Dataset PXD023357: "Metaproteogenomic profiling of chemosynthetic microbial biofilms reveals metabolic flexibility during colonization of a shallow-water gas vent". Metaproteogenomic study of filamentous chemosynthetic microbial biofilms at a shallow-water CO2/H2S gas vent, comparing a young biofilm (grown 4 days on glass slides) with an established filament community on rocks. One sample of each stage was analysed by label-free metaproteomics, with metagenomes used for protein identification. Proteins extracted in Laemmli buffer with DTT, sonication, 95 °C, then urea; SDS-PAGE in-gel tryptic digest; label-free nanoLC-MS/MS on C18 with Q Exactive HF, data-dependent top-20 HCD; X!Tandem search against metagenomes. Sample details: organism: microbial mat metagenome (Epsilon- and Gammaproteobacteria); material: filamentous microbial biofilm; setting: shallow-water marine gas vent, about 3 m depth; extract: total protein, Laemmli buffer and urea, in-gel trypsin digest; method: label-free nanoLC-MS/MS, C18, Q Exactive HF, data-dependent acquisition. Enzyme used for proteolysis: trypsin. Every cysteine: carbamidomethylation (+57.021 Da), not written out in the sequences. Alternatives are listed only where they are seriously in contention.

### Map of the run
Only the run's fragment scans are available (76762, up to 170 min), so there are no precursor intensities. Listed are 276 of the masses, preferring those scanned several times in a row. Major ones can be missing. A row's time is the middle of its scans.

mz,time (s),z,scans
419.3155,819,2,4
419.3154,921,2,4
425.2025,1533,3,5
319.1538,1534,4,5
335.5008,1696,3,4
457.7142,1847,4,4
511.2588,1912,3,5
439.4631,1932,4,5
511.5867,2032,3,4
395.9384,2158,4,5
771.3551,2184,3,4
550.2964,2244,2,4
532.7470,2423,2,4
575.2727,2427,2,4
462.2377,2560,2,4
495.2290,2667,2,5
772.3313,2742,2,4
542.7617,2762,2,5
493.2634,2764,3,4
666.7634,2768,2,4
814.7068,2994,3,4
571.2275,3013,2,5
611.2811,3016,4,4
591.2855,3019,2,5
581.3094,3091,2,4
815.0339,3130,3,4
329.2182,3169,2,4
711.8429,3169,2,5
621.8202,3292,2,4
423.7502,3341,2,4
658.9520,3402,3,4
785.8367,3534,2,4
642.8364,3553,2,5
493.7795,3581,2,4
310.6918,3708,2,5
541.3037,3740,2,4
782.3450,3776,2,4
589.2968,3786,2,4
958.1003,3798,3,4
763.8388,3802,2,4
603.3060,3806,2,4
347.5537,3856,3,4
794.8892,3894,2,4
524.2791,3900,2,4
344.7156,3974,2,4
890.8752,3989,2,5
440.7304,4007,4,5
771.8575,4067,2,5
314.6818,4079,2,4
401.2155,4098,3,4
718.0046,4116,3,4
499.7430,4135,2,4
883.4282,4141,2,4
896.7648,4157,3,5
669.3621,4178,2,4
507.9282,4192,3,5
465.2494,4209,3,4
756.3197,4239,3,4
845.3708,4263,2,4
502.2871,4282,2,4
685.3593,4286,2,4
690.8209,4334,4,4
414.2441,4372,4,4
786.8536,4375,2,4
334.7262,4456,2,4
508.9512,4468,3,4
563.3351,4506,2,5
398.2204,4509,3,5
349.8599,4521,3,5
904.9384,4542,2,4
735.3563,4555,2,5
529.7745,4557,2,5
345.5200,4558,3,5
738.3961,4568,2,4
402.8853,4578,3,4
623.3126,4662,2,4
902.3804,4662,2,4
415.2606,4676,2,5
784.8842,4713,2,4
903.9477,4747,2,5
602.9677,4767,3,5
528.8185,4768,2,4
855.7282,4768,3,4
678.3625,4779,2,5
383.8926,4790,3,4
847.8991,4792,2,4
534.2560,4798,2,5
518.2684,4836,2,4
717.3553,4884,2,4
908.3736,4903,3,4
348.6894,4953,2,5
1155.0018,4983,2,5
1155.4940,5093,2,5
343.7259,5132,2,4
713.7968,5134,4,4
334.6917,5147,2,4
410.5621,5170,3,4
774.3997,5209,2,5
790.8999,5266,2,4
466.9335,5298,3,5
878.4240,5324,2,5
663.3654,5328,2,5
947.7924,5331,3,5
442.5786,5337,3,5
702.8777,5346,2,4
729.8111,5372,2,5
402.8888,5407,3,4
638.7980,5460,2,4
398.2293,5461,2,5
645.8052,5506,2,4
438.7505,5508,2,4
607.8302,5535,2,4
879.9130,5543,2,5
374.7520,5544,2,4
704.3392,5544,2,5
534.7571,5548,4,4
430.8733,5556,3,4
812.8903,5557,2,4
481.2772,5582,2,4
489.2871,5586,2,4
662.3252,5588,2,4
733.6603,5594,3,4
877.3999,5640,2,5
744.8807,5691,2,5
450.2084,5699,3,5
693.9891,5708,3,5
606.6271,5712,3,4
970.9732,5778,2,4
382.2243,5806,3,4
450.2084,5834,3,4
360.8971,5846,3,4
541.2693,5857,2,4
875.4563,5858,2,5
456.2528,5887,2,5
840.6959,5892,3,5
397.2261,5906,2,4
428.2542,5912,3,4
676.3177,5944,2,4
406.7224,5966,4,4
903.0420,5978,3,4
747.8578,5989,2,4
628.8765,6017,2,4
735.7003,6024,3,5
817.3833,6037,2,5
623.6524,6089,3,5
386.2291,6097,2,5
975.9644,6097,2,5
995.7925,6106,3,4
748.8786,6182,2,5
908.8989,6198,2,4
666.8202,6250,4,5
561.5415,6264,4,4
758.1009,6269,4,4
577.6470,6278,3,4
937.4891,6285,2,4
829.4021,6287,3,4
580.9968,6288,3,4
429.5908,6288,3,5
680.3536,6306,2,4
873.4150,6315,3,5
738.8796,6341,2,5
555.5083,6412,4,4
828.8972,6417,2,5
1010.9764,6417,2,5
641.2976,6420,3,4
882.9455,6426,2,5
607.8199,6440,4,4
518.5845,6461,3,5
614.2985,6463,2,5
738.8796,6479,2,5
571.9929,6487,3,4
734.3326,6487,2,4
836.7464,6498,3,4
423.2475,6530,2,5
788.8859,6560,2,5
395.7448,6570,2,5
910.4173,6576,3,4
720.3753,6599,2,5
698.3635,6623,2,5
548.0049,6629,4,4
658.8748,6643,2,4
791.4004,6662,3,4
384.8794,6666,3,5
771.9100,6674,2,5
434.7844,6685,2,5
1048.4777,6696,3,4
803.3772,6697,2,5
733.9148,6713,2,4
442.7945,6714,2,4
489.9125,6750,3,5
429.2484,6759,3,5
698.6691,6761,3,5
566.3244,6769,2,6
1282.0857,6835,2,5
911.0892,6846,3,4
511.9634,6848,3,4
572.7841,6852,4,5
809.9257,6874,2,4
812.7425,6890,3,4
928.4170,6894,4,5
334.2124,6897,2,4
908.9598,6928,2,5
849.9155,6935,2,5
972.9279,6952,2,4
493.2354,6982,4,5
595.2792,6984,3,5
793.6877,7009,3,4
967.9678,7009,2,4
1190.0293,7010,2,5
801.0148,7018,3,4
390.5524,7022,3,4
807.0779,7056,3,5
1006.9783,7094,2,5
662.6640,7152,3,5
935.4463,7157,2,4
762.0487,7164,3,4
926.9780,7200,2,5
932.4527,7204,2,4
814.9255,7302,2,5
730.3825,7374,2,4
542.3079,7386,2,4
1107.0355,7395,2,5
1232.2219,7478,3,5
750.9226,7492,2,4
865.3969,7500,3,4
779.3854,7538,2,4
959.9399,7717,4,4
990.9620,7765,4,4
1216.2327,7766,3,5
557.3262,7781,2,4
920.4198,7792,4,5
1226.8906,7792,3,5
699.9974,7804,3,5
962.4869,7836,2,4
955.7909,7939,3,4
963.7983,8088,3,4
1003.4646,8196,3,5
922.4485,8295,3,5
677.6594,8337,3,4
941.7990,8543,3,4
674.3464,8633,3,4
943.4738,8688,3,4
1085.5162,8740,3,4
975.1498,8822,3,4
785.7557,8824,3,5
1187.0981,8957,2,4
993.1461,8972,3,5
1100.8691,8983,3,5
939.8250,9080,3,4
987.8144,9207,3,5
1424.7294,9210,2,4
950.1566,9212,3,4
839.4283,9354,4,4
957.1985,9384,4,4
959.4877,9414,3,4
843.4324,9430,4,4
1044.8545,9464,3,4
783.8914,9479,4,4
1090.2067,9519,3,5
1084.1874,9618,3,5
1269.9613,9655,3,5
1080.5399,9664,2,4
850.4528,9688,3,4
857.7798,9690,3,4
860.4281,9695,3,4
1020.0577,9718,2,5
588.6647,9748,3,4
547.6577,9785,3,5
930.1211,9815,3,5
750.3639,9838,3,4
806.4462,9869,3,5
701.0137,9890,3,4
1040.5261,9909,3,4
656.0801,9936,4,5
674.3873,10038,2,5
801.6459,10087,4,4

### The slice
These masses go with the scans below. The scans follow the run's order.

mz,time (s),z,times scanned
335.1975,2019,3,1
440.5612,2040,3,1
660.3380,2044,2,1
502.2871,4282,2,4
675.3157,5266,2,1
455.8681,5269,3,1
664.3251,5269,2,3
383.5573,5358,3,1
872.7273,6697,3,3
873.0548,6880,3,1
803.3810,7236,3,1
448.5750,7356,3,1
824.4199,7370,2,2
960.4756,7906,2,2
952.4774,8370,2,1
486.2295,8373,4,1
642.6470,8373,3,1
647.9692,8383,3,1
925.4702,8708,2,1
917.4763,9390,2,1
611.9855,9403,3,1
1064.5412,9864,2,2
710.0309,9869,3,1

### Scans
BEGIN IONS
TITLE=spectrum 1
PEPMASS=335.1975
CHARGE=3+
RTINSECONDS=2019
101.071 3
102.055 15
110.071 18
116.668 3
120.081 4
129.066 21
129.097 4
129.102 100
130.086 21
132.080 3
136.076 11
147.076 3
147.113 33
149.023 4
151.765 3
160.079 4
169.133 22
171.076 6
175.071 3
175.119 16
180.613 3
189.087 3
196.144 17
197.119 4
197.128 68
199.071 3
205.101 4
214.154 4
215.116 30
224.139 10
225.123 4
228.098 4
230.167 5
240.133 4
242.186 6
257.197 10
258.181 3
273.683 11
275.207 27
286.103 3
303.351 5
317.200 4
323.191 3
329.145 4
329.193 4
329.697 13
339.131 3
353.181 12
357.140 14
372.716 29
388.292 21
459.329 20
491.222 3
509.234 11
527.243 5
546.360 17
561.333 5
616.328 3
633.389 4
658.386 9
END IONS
Fragment matches:
ion	m/z
y1	147.113
y2	275.207
y3	388.292
y4	459.329
y4^2+	230.167
y5	546.360
y5^2+	273.683
y6	633.389
y6^2+	317.200
y1-H2O	129.102
y1-NH3	130.086
y2-H2O	257.197
y2-NH3	258.181
y7-H2O^2+	372.716
b2-H2O	224.139
b2-NH3	225.123
b3-H2O	353.181
b5-H2O	527.243
a1	101.071
a2	214.154
parent-H2O^3+	329.193
immonium E	102.055
Sequence: QIESSAIKK - 99%

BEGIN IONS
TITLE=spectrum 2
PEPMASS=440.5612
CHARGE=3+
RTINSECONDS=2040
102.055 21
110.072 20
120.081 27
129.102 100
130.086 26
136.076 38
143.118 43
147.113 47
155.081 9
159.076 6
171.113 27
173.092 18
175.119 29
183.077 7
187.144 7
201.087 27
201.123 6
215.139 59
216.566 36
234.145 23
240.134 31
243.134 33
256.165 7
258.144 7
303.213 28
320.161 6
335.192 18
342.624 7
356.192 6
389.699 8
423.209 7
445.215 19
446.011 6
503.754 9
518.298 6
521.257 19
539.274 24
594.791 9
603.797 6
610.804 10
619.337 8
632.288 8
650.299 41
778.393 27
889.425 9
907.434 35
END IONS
Fragment matches:
ion	m/z
y1	147.113
y2	234.145
y3	335.192
y5	521.257
y6	650.299
y7	778.393
y7^2+	389.699
y8	907.434
y9^2+	503.754
y10^2+	539.274
y11^2+	603.797
b2	243.134
y1-H2O	129.102
y1-NH3	130.086
y6-H2O	632.288
y8-H2O	889.425
y8-H2O^2+	445.215
y11-H2O^2+	594.791
a2	215.139
int AV-CO	143.118
int AV	171.113
int EA-CO	173.092
int EA-H2O	183.077
int EA	201.087
int Q(+0.98)K	258.144
immonium E	102.055
Sequence: IEAVQ(+0.98)KEGETSK - 99%

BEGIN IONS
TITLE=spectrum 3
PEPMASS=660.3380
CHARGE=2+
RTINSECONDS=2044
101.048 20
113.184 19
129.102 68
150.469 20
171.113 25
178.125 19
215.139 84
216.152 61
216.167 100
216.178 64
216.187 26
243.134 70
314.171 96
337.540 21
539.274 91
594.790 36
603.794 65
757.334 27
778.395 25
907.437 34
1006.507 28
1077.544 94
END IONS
Same neutral mass as scan 2, at another charge and at about the same time. The peaks in common include that scan's b2, y7, y8, y10^2+ and y11^2+.
Fragment matches:
ion	m/z
y7	778.395
y8	907.437
y9	1006.507
y10	1077.544
y10^2+	539.274
y11^2+	603.794
b2	243.134
b3	314.171
y1-H2O	129.102
y11-H2O^2+	594.790
a2	215.139
int AV	171.113
Sequence: IEAVQ(+0.98)KEGETSK - 90%

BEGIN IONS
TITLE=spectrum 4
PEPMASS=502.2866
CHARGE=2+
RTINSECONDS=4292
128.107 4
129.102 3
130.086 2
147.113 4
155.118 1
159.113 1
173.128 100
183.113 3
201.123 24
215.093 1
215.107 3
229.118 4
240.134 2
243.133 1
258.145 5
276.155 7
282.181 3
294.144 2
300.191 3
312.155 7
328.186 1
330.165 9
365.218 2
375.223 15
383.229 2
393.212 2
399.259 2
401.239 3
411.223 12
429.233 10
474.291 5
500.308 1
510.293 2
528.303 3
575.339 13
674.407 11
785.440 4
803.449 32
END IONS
Fragment matches:
ion	m/z
y1	147.113
y2	276.155
y3	375.223
y4	474.291
y5	575.339
y6	674.407
y7	803.449
b2	201.123
b3	330.165
b4	429.233
y1-H2O	129.102
y1-NH3	130.086
y2-H2O	258.145
y7-H2O	785.440
b2-H2O	183.113
b3-H2O	312.155
b4-H2O	411.223
a2	173.128
a4	401.239
int VE	229.118
int VTV-H2O	282.181
int VTV	300.191
int VEV	328.186
int VTVV	399.259
Sequence: TVEVTVVEK - 99%

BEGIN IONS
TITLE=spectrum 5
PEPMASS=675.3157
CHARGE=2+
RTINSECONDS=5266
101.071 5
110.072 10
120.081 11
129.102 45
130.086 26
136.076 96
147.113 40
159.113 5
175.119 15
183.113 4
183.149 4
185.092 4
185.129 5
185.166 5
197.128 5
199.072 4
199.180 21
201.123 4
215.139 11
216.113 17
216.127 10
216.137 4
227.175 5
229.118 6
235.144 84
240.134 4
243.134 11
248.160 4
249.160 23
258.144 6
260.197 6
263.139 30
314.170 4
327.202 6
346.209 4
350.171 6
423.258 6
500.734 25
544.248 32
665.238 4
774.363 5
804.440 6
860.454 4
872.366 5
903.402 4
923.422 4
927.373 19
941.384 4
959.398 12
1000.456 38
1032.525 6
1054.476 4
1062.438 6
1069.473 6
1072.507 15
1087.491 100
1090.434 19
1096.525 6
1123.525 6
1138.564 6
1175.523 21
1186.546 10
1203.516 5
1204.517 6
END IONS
Fragment matches:
ion	m/z
y1	147.113
y2	260.197
y3	423.258
y6	774.363
y7	903.402
y8	1000.456
y8^2+	500.734
y9	1087.491
y9^2+	544.248
b2	263.139
b3	350.171
b8	927.373
b9	1090.434
b10	1203.516
y1-H2O	129.102
y1-NH3	130.086
y9-H2O	1069.473
a2	235.144
a9	1062.438
a10	1175.523
int SP	185.092
immonium Y	136.076
b10 iso1	1204.517
Sequence: YVSPEAEEYLK with a sodium ion in place of a proton (+21.982 Da) (unlocalised) - 90%

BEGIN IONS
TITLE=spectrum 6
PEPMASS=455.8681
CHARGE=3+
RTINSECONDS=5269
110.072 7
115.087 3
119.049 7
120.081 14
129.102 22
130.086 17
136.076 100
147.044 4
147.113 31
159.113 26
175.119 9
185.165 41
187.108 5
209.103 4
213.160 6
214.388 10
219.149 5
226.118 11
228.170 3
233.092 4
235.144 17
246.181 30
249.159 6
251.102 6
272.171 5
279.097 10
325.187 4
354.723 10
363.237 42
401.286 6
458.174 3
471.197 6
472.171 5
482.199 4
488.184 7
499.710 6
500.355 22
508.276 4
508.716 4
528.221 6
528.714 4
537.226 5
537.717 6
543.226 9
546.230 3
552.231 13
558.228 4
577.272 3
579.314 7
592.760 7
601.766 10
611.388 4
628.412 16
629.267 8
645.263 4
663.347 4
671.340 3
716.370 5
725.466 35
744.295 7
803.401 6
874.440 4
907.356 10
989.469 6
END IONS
Fragment matches:
ion	m/z
y1	147.113
y8^2+	508.716
y9^2+	552.231
y10^2+	601.766
y1-H2O	129.102
y1-NH3	130.086
y8-H2O^2+	499.710
y9-H2O^2+	543.226
y10-H2O^2+	592.760
a2	235.144
immonium Y	136.076
Sequence: YVSPEAEEYLK, carrying a calcium ion in place of two protons (+37.947 Da) at an undetermined site - 40%

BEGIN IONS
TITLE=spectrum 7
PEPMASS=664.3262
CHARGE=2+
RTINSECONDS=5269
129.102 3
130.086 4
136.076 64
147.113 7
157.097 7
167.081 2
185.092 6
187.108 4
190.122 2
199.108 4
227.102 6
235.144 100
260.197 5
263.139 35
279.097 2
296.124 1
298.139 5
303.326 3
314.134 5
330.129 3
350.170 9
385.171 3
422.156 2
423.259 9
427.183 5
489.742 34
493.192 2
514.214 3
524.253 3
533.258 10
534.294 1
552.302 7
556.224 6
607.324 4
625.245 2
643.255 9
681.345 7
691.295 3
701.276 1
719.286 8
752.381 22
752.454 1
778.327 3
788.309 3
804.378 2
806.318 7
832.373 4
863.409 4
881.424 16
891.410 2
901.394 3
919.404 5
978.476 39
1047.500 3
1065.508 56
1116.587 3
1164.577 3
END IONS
Relative to scan 5, this peptide measures about 21.98 Da lighter. The peaks in common include scan 5's b2, b3, y1, y2 and y3. Shifted by that mass, divided by the ion's charge: scan 5's y6 to 752.381, y7 to 881.424, y8 to 978.476, y8^2+ to 489.742, y9 to 1065.508.
Fragment matches:
ion	m/z
y1	147.113
y2	260.197
y3	423.259
y4	552.302
y5	681.345
y6	752.381
y7	881.424
y8	978.476
y8^2+	489.742
y9	1065.508
y9^2+	533.258
y10	1164.577
b2	263.139
b3	350.170
y1-H2O	129.102
y1-NH3	130.086
y4-H2O	534.294
y7-H2O	863.409
y9-H2O	1047.500
y9-H2O^2+	524.253
a2	235.144
int SP-CO	157.097
int SP-H2O	167.081
int SP	185.092
int VS	187.108
int PE-CO	199.108
int PE	227.102
int SPE-H2O	296.124
int PEA	298.139
int SPE	314.134
int EAE	330.129
int SPEA	385.171
int EEY	422.156
int PEAE	427.183
int AEEY	493.192
int PEAEE	556.224
int PEAEEY	719.286
immonium Y	136.076
Sequence: YVSPEAEEYLK - 99%

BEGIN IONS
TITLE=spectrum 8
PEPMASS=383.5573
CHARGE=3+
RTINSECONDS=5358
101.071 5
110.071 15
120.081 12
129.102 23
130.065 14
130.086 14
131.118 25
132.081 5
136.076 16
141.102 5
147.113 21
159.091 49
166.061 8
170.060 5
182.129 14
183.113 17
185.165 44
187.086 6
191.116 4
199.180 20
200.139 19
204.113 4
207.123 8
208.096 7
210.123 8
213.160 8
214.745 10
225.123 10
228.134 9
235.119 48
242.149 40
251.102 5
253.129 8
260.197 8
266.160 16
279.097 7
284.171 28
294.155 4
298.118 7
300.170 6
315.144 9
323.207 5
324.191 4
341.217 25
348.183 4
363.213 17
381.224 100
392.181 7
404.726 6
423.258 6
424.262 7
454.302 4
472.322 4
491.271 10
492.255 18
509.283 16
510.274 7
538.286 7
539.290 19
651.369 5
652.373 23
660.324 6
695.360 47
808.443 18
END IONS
Fragment matches:
ion	m/z
y1	147.113
y2	284.171
y3	381.224
y3^2+	191.116
y4	509.283
y5	695.360
y5^2+	348.183
y6	808.443
y6^2+	404.726
b2	242.149
b3	341.217
b4	454.302
y1-H2O	129.102
y1-NH3	130.086
y2-H2O	266.160
y3-H2O	363.213
y4-H2O	491.271
y4-NH3	492.255
b2-NH3	225.123
b3-H2O	323.207
b3-NH3	324.191
int VI-CO	185.165
int QV-CO	200.139
int PH-CO	207.123
int VI	213.160
int QV	228.134
int PH	235.119
int IW	300.170
int WQ	315.144
immonium Q	101.071
immonium H	110.071
immonium W	159.091
Sequence: LQVIWQPHK - 99%

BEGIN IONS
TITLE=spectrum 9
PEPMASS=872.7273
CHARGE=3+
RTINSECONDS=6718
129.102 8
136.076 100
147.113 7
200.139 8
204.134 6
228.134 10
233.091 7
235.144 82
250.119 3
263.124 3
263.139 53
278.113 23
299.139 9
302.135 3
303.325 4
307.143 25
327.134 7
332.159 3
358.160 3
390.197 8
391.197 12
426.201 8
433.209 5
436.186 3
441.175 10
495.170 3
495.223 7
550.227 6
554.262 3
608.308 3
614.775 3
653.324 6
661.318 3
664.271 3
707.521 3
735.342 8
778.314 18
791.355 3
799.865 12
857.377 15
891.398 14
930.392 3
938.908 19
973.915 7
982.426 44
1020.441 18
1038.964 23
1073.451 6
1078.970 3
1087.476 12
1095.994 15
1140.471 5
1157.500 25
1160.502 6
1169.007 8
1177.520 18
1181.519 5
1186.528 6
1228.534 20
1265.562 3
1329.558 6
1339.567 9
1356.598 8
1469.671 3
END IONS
Fragment matches:
ion	m/z
y1	147.113
y2	307.143
y3	436.186
y4	550.227
y5	664.271
y6	778.314
y7	891.398
y8	1020.441
y9	1157.500
y10	1228.534
y10^2+	614.775
y11	1356.598
y12	1469.671
y12^2+	735.342
y13^2+	799.865
y14^2+	857.377
y15^2+	938.908
y16^2+	982.426
y17^2+	1038.964
y18^2+	1095.994
y19^2+	1177.520
b2	263.139
b3	426.201
b5	653.324
y1-H2O	129.102
y9-NH3	1140.471
y11-NH3	1339.567
y13-NH3^2+	791.355
y15-NH3^2+	930.392
y16-NH3^2+	973.915
y18-NH3^2+	1087.476
y19-NH3^2+	1169.007
a2	235.144
int NL-CO	200.139
int NL	228.134
int YN-CO	250.119
int YN	278.113
int YY-CO	299.139
int YY	327.134
int DEL	358.160
int YNL	391.197
int YYN	441.175
int SYDE	495.170
int YYNL	554.262
immonium Y	136.076
Sequence: VYYNLSYDELQAHEINNNECK - 99%

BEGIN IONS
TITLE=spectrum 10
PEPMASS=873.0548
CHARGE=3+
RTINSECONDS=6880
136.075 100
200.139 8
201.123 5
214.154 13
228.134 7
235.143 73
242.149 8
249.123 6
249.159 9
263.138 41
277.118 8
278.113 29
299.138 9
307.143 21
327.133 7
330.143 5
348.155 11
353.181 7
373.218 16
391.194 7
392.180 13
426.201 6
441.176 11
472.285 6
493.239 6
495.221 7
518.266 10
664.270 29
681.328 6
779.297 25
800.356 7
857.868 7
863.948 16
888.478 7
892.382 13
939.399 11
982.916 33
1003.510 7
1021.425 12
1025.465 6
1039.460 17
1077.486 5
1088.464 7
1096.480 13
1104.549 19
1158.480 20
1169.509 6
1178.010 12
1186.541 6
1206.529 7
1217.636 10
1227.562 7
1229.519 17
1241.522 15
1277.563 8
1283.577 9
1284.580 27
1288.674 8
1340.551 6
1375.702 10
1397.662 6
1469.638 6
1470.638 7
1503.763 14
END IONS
Relative to scan 9, the neutral mass is about 0.98 Da heavier. Shared peaks include scan 9's b2, b3, y2 and y5. Shifted by that mass: that scan's y6 to 779.297, y7 to 892.382, y8 to 1021.425, y9 to 1158.480, y10 to 1229.519.
Fragment matches:
ion	m/z
y2	307.143
y5	664.270
y6	779.297
y7	892.382
y8	1021.425
y9	1158.480
y10	1229.519
y13^2+	800.356
y14^2+	857.868
y15^2+	939.399
y16^2+	982.916
y17^2+	1039.460
y18^2+	1096.480
y19^2+	1178.010
b2	263.138
b3	426.201
y11-NH3	1340.551
b17-H2O^2+	1025.465
a2	235.143
int NL-CO	200.139
int LS	201.123
int LQ-CO	214.154
int NL	228.134
int LQ	242.149
int YN	278.113
int YY-CO	299.138
int YY	327.133
int YNL	391.194
int YYN	441.176
int HEIN(+0.98)	495.221
immonium Y	136.075
Sequence: VYYNLSYDELQAHEIN(+0.98)NNECK - 95%

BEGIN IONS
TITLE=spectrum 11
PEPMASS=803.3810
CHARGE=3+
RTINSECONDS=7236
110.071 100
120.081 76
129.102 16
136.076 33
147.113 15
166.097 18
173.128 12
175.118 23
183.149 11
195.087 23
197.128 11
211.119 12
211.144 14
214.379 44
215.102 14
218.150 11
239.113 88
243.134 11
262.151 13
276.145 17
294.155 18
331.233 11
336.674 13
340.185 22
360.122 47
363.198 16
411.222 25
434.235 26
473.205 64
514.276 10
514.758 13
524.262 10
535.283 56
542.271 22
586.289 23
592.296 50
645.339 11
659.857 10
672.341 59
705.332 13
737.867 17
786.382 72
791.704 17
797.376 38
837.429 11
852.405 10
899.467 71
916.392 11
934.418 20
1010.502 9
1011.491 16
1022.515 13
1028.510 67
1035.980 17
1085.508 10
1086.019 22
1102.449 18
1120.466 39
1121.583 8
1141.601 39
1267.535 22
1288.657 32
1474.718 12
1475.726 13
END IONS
Fragment matches:
ion	m/z
y1	175.118
y2	262.151
y3	363.198
y4	434.235
y5	535.283
y6	672.341
y6^2+	336.674
y7	786.382
y8	899.467
y9	1028.510
y9^2+	514.758
y10	1141.601
y11	1288.657
y13	1474.718
y13^2+	737.867
y15^2+	852.405
y18^2+	1035.980
y19^2+	1085.508
b2	239.113
b5	542.271
b6	705.332
b10	1120.466
b11	1267.535
y9-H2O	1010.502
y9-NH3	1011.491
b5-H2O	524.262
b8-H2O	916.392
b10-H2O	1102.449
a2	211.119
a5	514.276
parent-H2O^3+	797.376
int LE	243.134
immonium H	110.071
immonium F	120.081
immonium Y	136.076
y19^2+ iso1	1086.019
y13 iso1	1475.726
Sequence: HTVGFYNDGEFLELNHTATSR - 50% or HTVGFYNDGEFIELNHTATSR - 50%
The I/L forms fit the peaks equally well.

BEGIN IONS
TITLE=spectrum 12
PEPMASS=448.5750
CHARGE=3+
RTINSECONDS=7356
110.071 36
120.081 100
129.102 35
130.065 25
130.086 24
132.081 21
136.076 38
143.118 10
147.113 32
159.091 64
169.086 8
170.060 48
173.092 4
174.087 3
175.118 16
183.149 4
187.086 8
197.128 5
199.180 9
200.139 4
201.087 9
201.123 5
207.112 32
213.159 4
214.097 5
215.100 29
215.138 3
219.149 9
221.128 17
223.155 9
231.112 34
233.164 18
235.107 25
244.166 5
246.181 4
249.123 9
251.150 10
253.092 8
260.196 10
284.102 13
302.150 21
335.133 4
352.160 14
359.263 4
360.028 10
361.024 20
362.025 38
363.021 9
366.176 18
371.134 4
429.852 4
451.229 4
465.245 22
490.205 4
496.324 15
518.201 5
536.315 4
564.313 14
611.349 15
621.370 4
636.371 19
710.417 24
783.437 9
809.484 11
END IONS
Fragment matches: no ion series assigned
Sequence: unidentified

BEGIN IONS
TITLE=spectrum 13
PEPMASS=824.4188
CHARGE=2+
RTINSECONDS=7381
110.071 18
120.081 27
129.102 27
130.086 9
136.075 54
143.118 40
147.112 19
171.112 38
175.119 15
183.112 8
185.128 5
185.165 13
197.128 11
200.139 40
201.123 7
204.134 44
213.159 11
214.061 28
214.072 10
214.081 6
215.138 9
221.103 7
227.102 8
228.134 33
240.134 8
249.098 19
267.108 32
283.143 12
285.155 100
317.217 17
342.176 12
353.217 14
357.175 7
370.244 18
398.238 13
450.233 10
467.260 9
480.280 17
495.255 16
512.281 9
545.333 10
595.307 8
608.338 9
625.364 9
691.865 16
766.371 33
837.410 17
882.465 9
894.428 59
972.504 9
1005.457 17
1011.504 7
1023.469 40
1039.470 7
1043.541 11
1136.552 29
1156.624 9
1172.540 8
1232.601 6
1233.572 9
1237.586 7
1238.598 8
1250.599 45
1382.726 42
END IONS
Fragment matches:
ion	m/z
y1	147.112
y2	204.134
y3	317.217
y4	480.280
y5	595.307
y7	766.371
y8	837.410
y9	894.428
y10	1023.469
y11	1136.552
y12	1250.599
b2	171.112
b3	285.155
b4	398.238
b5	512.281
b6	625.364
b9	882.465
y1-H2O	129.102
y1-NH3	130.086
y10-H2O	1005.457
y12-NH3	1233.572
b5-NH3	495.255
b6-NH3	608.338
a2	143.118
a4	370.244
int IN-CO	200.139
int IN	228.134
int NIN	342.176
int NLE	357.175
immonium Y	136.075
Sequence: GININLEGAGNDYIGK - 99%

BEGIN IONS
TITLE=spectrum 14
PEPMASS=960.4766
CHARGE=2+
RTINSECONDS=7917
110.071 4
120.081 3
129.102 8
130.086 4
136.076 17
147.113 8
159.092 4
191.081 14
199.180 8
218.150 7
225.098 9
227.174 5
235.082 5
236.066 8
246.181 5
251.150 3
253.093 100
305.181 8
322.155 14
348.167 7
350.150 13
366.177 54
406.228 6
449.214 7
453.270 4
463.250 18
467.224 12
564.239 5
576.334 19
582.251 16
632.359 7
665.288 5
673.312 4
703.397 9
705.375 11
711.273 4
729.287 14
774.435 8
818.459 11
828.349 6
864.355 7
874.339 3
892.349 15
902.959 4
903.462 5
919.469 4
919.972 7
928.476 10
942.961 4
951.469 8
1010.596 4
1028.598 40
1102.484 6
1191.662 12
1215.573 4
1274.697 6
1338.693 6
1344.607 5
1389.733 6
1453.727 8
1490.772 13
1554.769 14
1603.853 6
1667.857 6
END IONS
Fragment matches:
ion	m/z
y1	147.113
y2	218.150
y3	305.181
y4	406.228
y5	463.250
y6	576.334
y7	705.375
y8	818.459
y10	1028.598
y11	1191.662
y12	1338.693
y13	1453.727
y14	1554.769
y15	1667.857
y16^2+	902.959
b2	253.093
b3	366.177
b4	467.224
b5	582.251
b6	729.287
b7	892.349
b9	1102.484
b10	1215.573
b11	1344.607
y1-H2O	129.102
y1-NH3	130.086
y12-CH4SO	1274.697
y13-CH4SO	1389.733
y14-CH4SO	1490.772
y15-CH4SO	1603.853
b2-H2O	235.082
b3-H2O	348.167
b4-H2O	449.214
b5-H2O	564.239
b6-CH4SO	665.288
b6-H2O	711.273
b7-CH4SO	828.349
b7-H2O	874.339
a2	225.098
a7	864.355
parent-CH4SO^2+	928.476
parent-H2O^2+	951.469
int IL-CO	199.180
int IL	227.174
int HL	251.150
int PILE	453.270
immonium H	110.071
immonium Y	136.076
y16^2+ iso1	903.462
Sequence: DHLTDM(+15.99)YPILELGTSAK - 99%

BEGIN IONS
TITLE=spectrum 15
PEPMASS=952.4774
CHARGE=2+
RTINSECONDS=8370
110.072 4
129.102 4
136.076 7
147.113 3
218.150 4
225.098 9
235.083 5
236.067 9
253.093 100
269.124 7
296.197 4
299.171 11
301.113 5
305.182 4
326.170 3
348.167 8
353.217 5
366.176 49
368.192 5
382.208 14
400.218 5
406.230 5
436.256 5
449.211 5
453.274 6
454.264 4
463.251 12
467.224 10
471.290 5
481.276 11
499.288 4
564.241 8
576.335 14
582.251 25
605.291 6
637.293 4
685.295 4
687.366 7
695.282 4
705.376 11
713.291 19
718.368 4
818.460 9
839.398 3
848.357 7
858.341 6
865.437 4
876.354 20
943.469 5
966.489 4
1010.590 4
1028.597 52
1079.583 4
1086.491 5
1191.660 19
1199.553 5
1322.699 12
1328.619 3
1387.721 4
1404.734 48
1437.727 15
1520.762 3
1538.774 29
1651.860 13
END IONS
Against scan 14, the neutral mass is about 16.00 Da lighter. Recurring here: scan 14's y3, y4, y5, y6, y7, y8, y10 and y11. Shifted by that mass: scan 14's b6 to 713.291, b7 to 876.354, b9 to 1086.491, b11 to 1328.619, y12 to 1322.699.
Fragment matches:
ion	m/z
y1	147.113
y2	218.150
y3	305.182
y4	406.230
y5	463.251
y6	576.335
y7	705.376
y8	818.460
y10	1028.597
y11	1191.660
y12	1322.699
y13	1437.727
y14	1538.774
y15	1651.860
b2	253.093
b3	366.176
b4	467.224
b5	582.251
b6	713.291
b7	876.354
b9	1086.491
b11	1328.619
y1-H2O	129.102
y7-H2O	687.366
y10-H2O	1010.590
y14-H2O	1520.762
b2-H2O	235.083
b3-H2O	348.167
b4-H2O	449.211
b5-H2O	564.241
b6-H2O	695.282
b7-H2O	858.341
a2	225.098
a6	685.295
a7	848.357
parent-H2O^2+	943.469
immonium H	110.072
immonium Y	136.076
Sequence: DHLTDMYPILELGTSAK - 99%

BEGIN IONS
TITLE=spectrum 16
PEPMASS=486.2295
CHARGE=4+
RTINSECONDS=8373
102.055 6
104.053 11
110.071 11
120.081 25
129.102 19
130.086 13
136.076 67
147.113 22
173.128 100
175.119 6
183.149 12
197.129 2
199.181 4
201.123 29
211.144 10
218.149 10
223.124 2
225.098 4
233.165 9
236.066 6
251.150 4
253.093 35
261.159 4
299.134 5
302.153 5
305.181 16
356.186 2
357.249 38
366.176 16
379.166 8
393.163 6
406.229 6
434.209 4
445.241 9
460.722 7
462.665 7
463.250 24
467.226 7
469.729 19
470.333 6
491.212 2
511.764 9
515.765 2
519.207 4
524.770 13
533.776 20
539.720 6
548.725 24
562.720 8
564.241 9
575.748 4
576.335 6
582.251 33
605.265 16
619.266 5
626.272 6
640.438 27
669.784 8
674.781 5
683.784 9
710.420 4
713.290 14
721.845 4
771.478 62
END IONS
Fragment matches: no ion series assigned
Sequence: unidentified

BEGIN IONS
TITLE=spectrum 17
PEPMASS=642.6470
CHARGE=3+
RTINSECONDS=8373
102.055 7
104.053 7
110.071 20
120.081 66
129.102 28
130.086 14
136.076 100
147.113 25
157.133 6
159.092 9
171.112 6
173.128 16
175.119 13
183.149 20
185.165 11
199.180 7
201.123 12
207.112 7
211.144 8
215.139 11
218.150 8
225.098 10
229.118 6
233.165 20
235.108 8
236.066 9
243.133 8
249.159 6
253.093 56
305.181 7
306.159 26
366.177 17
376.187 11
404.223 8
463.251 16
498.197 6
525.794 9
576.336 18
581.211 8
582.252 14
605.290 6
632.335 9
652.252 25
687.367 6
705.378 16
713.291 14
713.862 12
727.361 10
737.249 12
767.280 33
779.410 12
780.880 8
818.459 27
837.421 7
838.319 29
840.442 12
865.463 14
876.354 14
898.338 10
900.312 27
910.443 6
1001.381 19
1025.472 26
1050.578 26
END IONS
Relative to scan 15, this peptide measures about 21.98 Da heavier. The peaks in common include that scan's b5, b6, b7, y1, y2, y3, y5 and y6. Shifted by that mass: that scan's y7 to 727.361, y8 to 840.442, y10 to 1050.578.
Fragment matches:
ion	m/z
y1	147.113
y2	218.150
y3	305.181
y5	463.251
y6	576.336
y7	727.361
y8	840.442
y10	1050.578
y10^2+	525.794
y14^2+	780.880
y15^2+	837.421
b2	253.093
b3	366.177
b5	582.252
b6	713.291
b7	876.354
y1-H2O	129.102
y1-NH3	130.086
y2-NH3	201.123
a2	225.098
int LG	171.112
int PI-CO	183.149
int PI	211.144
int LT	215.139
immonium M	104.053
immonium H	110.071
immonium Y	136.076
Sequence: DHLTDMYPILELGTSAK with a sodium ion in place of a proton (+21.982 Da) (unlocalised) - 90%

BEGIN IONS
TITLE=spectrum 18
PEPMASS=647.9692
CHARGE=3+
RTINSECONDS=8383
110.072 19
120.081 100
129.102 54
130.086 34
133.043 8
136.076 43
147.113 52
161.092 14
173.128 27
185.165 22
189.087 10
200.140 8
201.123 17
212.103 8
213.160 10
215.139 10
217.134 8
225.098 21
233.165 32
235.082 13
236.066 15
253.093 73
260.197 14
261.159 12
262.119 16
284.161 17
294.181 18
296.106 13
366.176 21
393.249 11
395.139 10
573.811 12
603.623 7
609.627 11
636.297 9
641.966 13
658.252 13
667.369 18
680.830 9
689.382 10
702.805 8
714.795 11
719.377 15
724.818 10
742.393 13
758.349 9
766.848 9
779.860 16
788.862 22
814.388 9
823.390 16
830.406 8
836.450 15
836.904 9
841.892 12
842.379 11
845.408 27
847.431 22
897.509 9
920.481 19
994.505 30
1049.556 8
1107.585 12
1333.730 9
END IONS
Fragment matches:
ion	m/z
y1	147.113
y12^2+	680.830
y14^2+	788.862
y15^2+	845.408
y16^3+	609.627
b2	253.093
b3	366.176
y1-H2O	129.102
y1-NH3	130.086
y2-H2O	200.140
y2-NH3	201.123
y14-H2O^2+	779.860
b2-H2O	235.082
a2	225.098
parent-H2O^3+	641.966
immonium H	110.072
immonium Y	136.076
Sequence: DHLTDMYPILELGTSAK and a calcium ion in place of two protons (+37.947 Da), position not fixed by the fragments - 40%

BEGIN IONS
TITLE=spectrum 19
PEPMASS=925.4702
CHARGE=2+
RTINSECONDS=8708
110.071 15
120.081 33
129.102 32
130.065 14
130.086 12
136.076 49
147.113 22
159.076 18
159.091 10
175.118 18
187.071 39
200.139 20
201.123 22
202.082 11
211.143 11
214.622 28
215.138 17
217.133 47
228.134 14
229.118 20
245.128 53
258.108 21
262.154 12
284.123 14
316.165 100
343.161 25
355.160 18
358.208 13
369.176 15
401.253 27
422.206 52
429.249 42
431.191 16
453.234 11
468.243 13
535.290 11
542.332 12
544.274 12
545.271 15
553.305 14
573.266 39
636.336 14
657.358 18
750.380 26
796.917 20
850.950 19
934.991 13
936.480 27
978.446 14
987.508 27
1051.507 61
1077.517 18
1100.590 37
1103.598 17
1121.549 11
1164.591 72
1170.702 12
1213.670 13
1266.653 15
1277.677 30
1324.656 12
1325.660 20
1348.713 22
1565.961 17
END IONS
Fragment matches:
ion	m/z
y1	147.113
y3	422.206
y8	936.480
y9	1051.507
y10	1164.591
y11	1277.677
y12	1348.713
y14^2+	796.917
b2	187.071
b3	258.108
b4	355.160
b6	573.266
y1-H2O	129.102
y1-NH3	130.086
y3-CH4SO	358.208
y9-CH4SO	987.508
y10-CH4SO	1100.590
y11-CH4SO	1213.670
a2	159.076
a6	545.271
int APF	316.165
int PFAI	429.249
int PFAIL	542.332
int PFAILD	657.358
immonium F	120.081
Sequence: DAAPFAILDSINTVM(+15.99)QK - 99%

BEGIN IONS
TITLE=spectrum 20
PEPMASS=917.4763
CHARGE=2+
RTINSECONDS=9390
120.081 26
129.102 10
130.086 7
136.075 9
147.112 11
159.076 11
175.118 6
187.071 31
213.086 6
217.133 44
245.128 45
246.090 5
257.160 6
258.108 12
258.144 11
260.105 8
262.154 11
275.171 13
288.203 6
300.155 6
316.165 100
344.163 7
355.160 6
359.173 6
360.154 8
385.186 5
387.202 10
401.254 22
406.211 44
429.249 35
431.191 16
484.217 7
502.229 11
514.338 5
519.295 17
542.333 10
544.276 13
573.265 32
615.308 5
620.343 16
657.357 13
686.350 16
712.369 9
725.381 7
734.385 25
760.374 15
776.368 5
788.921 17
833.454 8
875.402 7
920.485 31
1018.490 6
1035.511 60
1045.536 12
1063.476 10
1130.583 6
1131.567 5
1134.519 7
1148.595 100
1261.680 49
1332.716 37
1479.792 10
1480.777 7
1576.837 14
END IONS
Relative to scan 19, this peptide measures about 15.99 Da lighter. The peaks in common include that scan's b2, b3, b4, b6 and y1. Shifted by that mass: scan 19's y3 to 406.211, y8 to 920.485, y9 to 1035.511, y10 to 1148.595, y11 to 1261.680.
Fragment matches:
ion	m/z
y1	147.112
y2	275.171
y3	406.211
y7	833.454
y8	920.485
y9	1035.511
y10	1148.595
y11	1261.680
y12	1332.716
y13	1479.792
y14	1576.837
y14^2+	788.921
b2	187.071
b3	258.108
b4	355.160
b5	502.229
b6	573.265
b7	686.350
y1-H2O	129.102
y1-NH3	130.086
y2-H2O	257.160
y2-NH3	258.144
y9-NH3	1018.490
y10-H2O	1130.583
y10-NH3	1131.567
b5-H2O	484.217
a2	159.076
int PF-CO	217.133
int PF	245.128
int MQ	260.105
int APF	316.165
int VMQ	359.173
int AAPF	387.202
int PFAI	429.249
int PFAIL	542.333
int PFAILD	657.357
immonium F	120.081
Sequence: DAAPFAILDSINTVMQK - 99%

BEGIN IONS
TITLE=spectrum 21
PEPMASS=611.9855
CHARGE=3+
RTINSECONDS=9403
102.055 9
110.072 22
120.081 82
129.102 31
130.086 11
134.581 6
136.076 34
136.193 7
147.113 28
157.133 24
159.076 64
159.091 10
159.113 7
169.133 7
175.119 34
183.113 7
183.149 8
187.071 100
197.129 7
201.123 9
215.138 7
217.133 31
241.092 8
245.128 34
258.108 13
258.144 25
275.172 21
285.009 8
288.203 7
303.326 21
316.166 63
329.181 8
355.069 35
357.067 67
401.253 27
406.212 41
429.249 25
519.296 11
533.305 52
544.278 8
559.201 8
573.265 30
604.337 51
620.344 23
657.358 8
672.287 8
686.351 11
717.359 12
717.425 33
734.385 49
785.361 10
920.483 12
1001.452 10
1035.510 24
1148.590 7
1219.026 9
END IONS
The same neutral mass as scan 20, at another charge and at about the same time. Recurring here: scan 20's b6, b7, y1, y2, y3, y8, y9 and y10.
Fragment matches:
ion	m/z
y1	147.113
y2	275.172
y3	406.212
y8	920.483
y9	1035.510
y10	1148.590
b2	187.071
b3	258.108
b6	573.265
b7	686.351
y1-H2O	129.102
y1-NH3	130.086
y2-NH3	258.144
a2	159.076
int APF	316.166
int INT	329.181
int PFAI	429.249
int PFAILD	657.358
immonium F	120.081
Sequence: DAAPFAILDSINTVMQK - 99%

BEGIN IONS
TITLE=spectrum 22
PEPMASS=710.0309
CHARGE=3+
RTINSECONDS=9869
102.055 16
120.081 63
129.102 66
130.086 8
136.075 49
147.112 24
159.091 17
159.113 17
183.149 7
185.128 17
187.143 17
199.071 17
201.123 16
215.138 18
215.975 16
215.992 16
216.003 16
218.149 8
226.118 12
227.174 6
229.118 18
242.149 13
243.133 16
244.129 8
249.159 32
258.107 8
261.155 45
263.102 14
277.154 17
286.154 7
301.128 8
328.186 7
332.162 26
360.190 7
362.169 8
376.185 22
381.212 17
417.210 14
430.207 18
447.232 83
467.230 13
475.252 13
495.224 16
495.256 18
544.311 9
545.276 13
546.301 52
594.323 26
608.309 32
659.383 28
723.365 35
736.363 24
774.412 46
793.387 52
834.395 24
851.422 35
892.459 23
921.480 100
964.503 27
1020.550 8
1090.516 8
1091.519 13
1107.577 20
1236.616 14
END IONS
Fragment matches:
ion	m/z
y1	147.112
y2	261.155
y3	447.232
y4	546.301
y5	659.383
y6	774.412
y7	921.480
y8	1020.550
y9	1107.577
y10	1236.616
b2	185.128
b3	332.162
b4	495.224
b5	608.309
b6	736.363
b7	793.387
b8	892.459
y1-H2O	129.102
y1-NH3	130.086
y2-NH3	244.129
y3-NH3	430.207
b5-CH4SO	544.311
b10-H2O	1090.516
a4	467.230
int VE-CO	201.123
int VE	229.118
int LQ	242.149
int YL-CO	249.159
int FD	263.102
int YL	277.154
int VW	286.154
int WN	301.128
int DIV	328.186
int VFD	362.169
int FDI	376.185
int VFDI	475.252
immonium E	102.055
immonium F	120.081
immonium Y	136.075
immonium W	159.091
Sequence: LAM(+15.99)YLQGVESVFDIVWNK - 99%

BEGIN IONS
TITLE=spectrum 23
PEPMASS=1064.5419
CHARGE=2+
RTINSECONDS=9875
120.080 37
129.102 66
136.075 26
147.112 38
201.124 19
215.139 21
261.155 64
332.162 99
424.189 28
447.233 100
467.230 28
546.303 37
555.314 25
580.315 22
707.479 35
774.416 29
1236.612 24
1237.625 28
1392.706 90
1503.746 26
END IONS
Same neutral mass as scan 22, in a different charge state and at about the same time. Recurring here: scan 22's b3, y1, y2, y3, y4, y6 and y10.
Fragment matches:
ion	m/z
y1	147.112
y2	261.155
y3	447.233
y4	546.303
y6	774.416
y10	1236.612
y12	1392.706
b3	332.162
y1-H2O	129.102
y13-NH3	1503.746
int M(+15.99)YL	424.189
immonium F	120.080
immonium Y	136.075
y10 iso1	1237.625
Sequence: LAM(+15.99)YLQGVESVFDIVWNK - 90%

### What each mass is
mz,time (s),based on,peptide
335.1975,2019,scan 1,QIESSAIKK
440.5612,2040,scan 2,IEAVQ(+0.98)KEGETSK
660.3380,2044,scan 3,IEAVQ(+0.98)KEGETSK
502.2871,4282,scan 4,TVEVTVVEK
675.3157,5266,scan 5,"YVSPEAEEYLK plus a sodium ion in place of a proton (+21.982 Da), site not determined"
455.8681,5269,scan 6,YVSPEAEEYLK + a calcium ion in place of two protons (+37.947 Da) (site open) (only a guess)
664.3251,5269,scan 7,YVSPEAEEYLK
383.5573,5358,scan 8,LQVIWQPHK
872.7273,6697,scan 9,VYYNLSYDELQAHEINNNECK
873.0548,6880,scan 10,VYYNLSYDELQAHEIN(+0.98)NNECK
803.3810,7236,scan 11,HTVGFYNDGEFLELNHTATSR (I or L uncertain)
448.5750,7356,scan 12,unlabelled
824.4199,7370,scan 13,GININLEGAGNDYIGK
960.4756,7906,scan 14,DHLTDM(+15.99)YPILELGTSAK
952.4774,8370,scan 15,DHLTDMYPILELGTSAK
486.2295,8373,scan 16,unlabelled
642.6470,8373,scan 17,"DHLTDMYPILELGTSAK, carrying a sodium ion in place of a proton (+21.982 Da) at an undetermined site"
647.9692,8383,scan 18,"DHLTDMYPILELGTSAK plus a calcium ion in place of two protons (+37.947 Da), site not determined (only a guess)"
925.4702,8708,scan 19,DAAPFAILDSINTVM(+15.99)QK
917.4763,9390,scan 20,DAAPFAILDSINTVMQK
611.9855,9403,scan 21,DAAPFAILDSINTVMQK
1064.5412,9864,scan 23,LAM(+15.99)YLQGVESVFDIVWNK
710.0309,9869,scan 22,LAM(+15.99)YLQGVESVFDIVWNK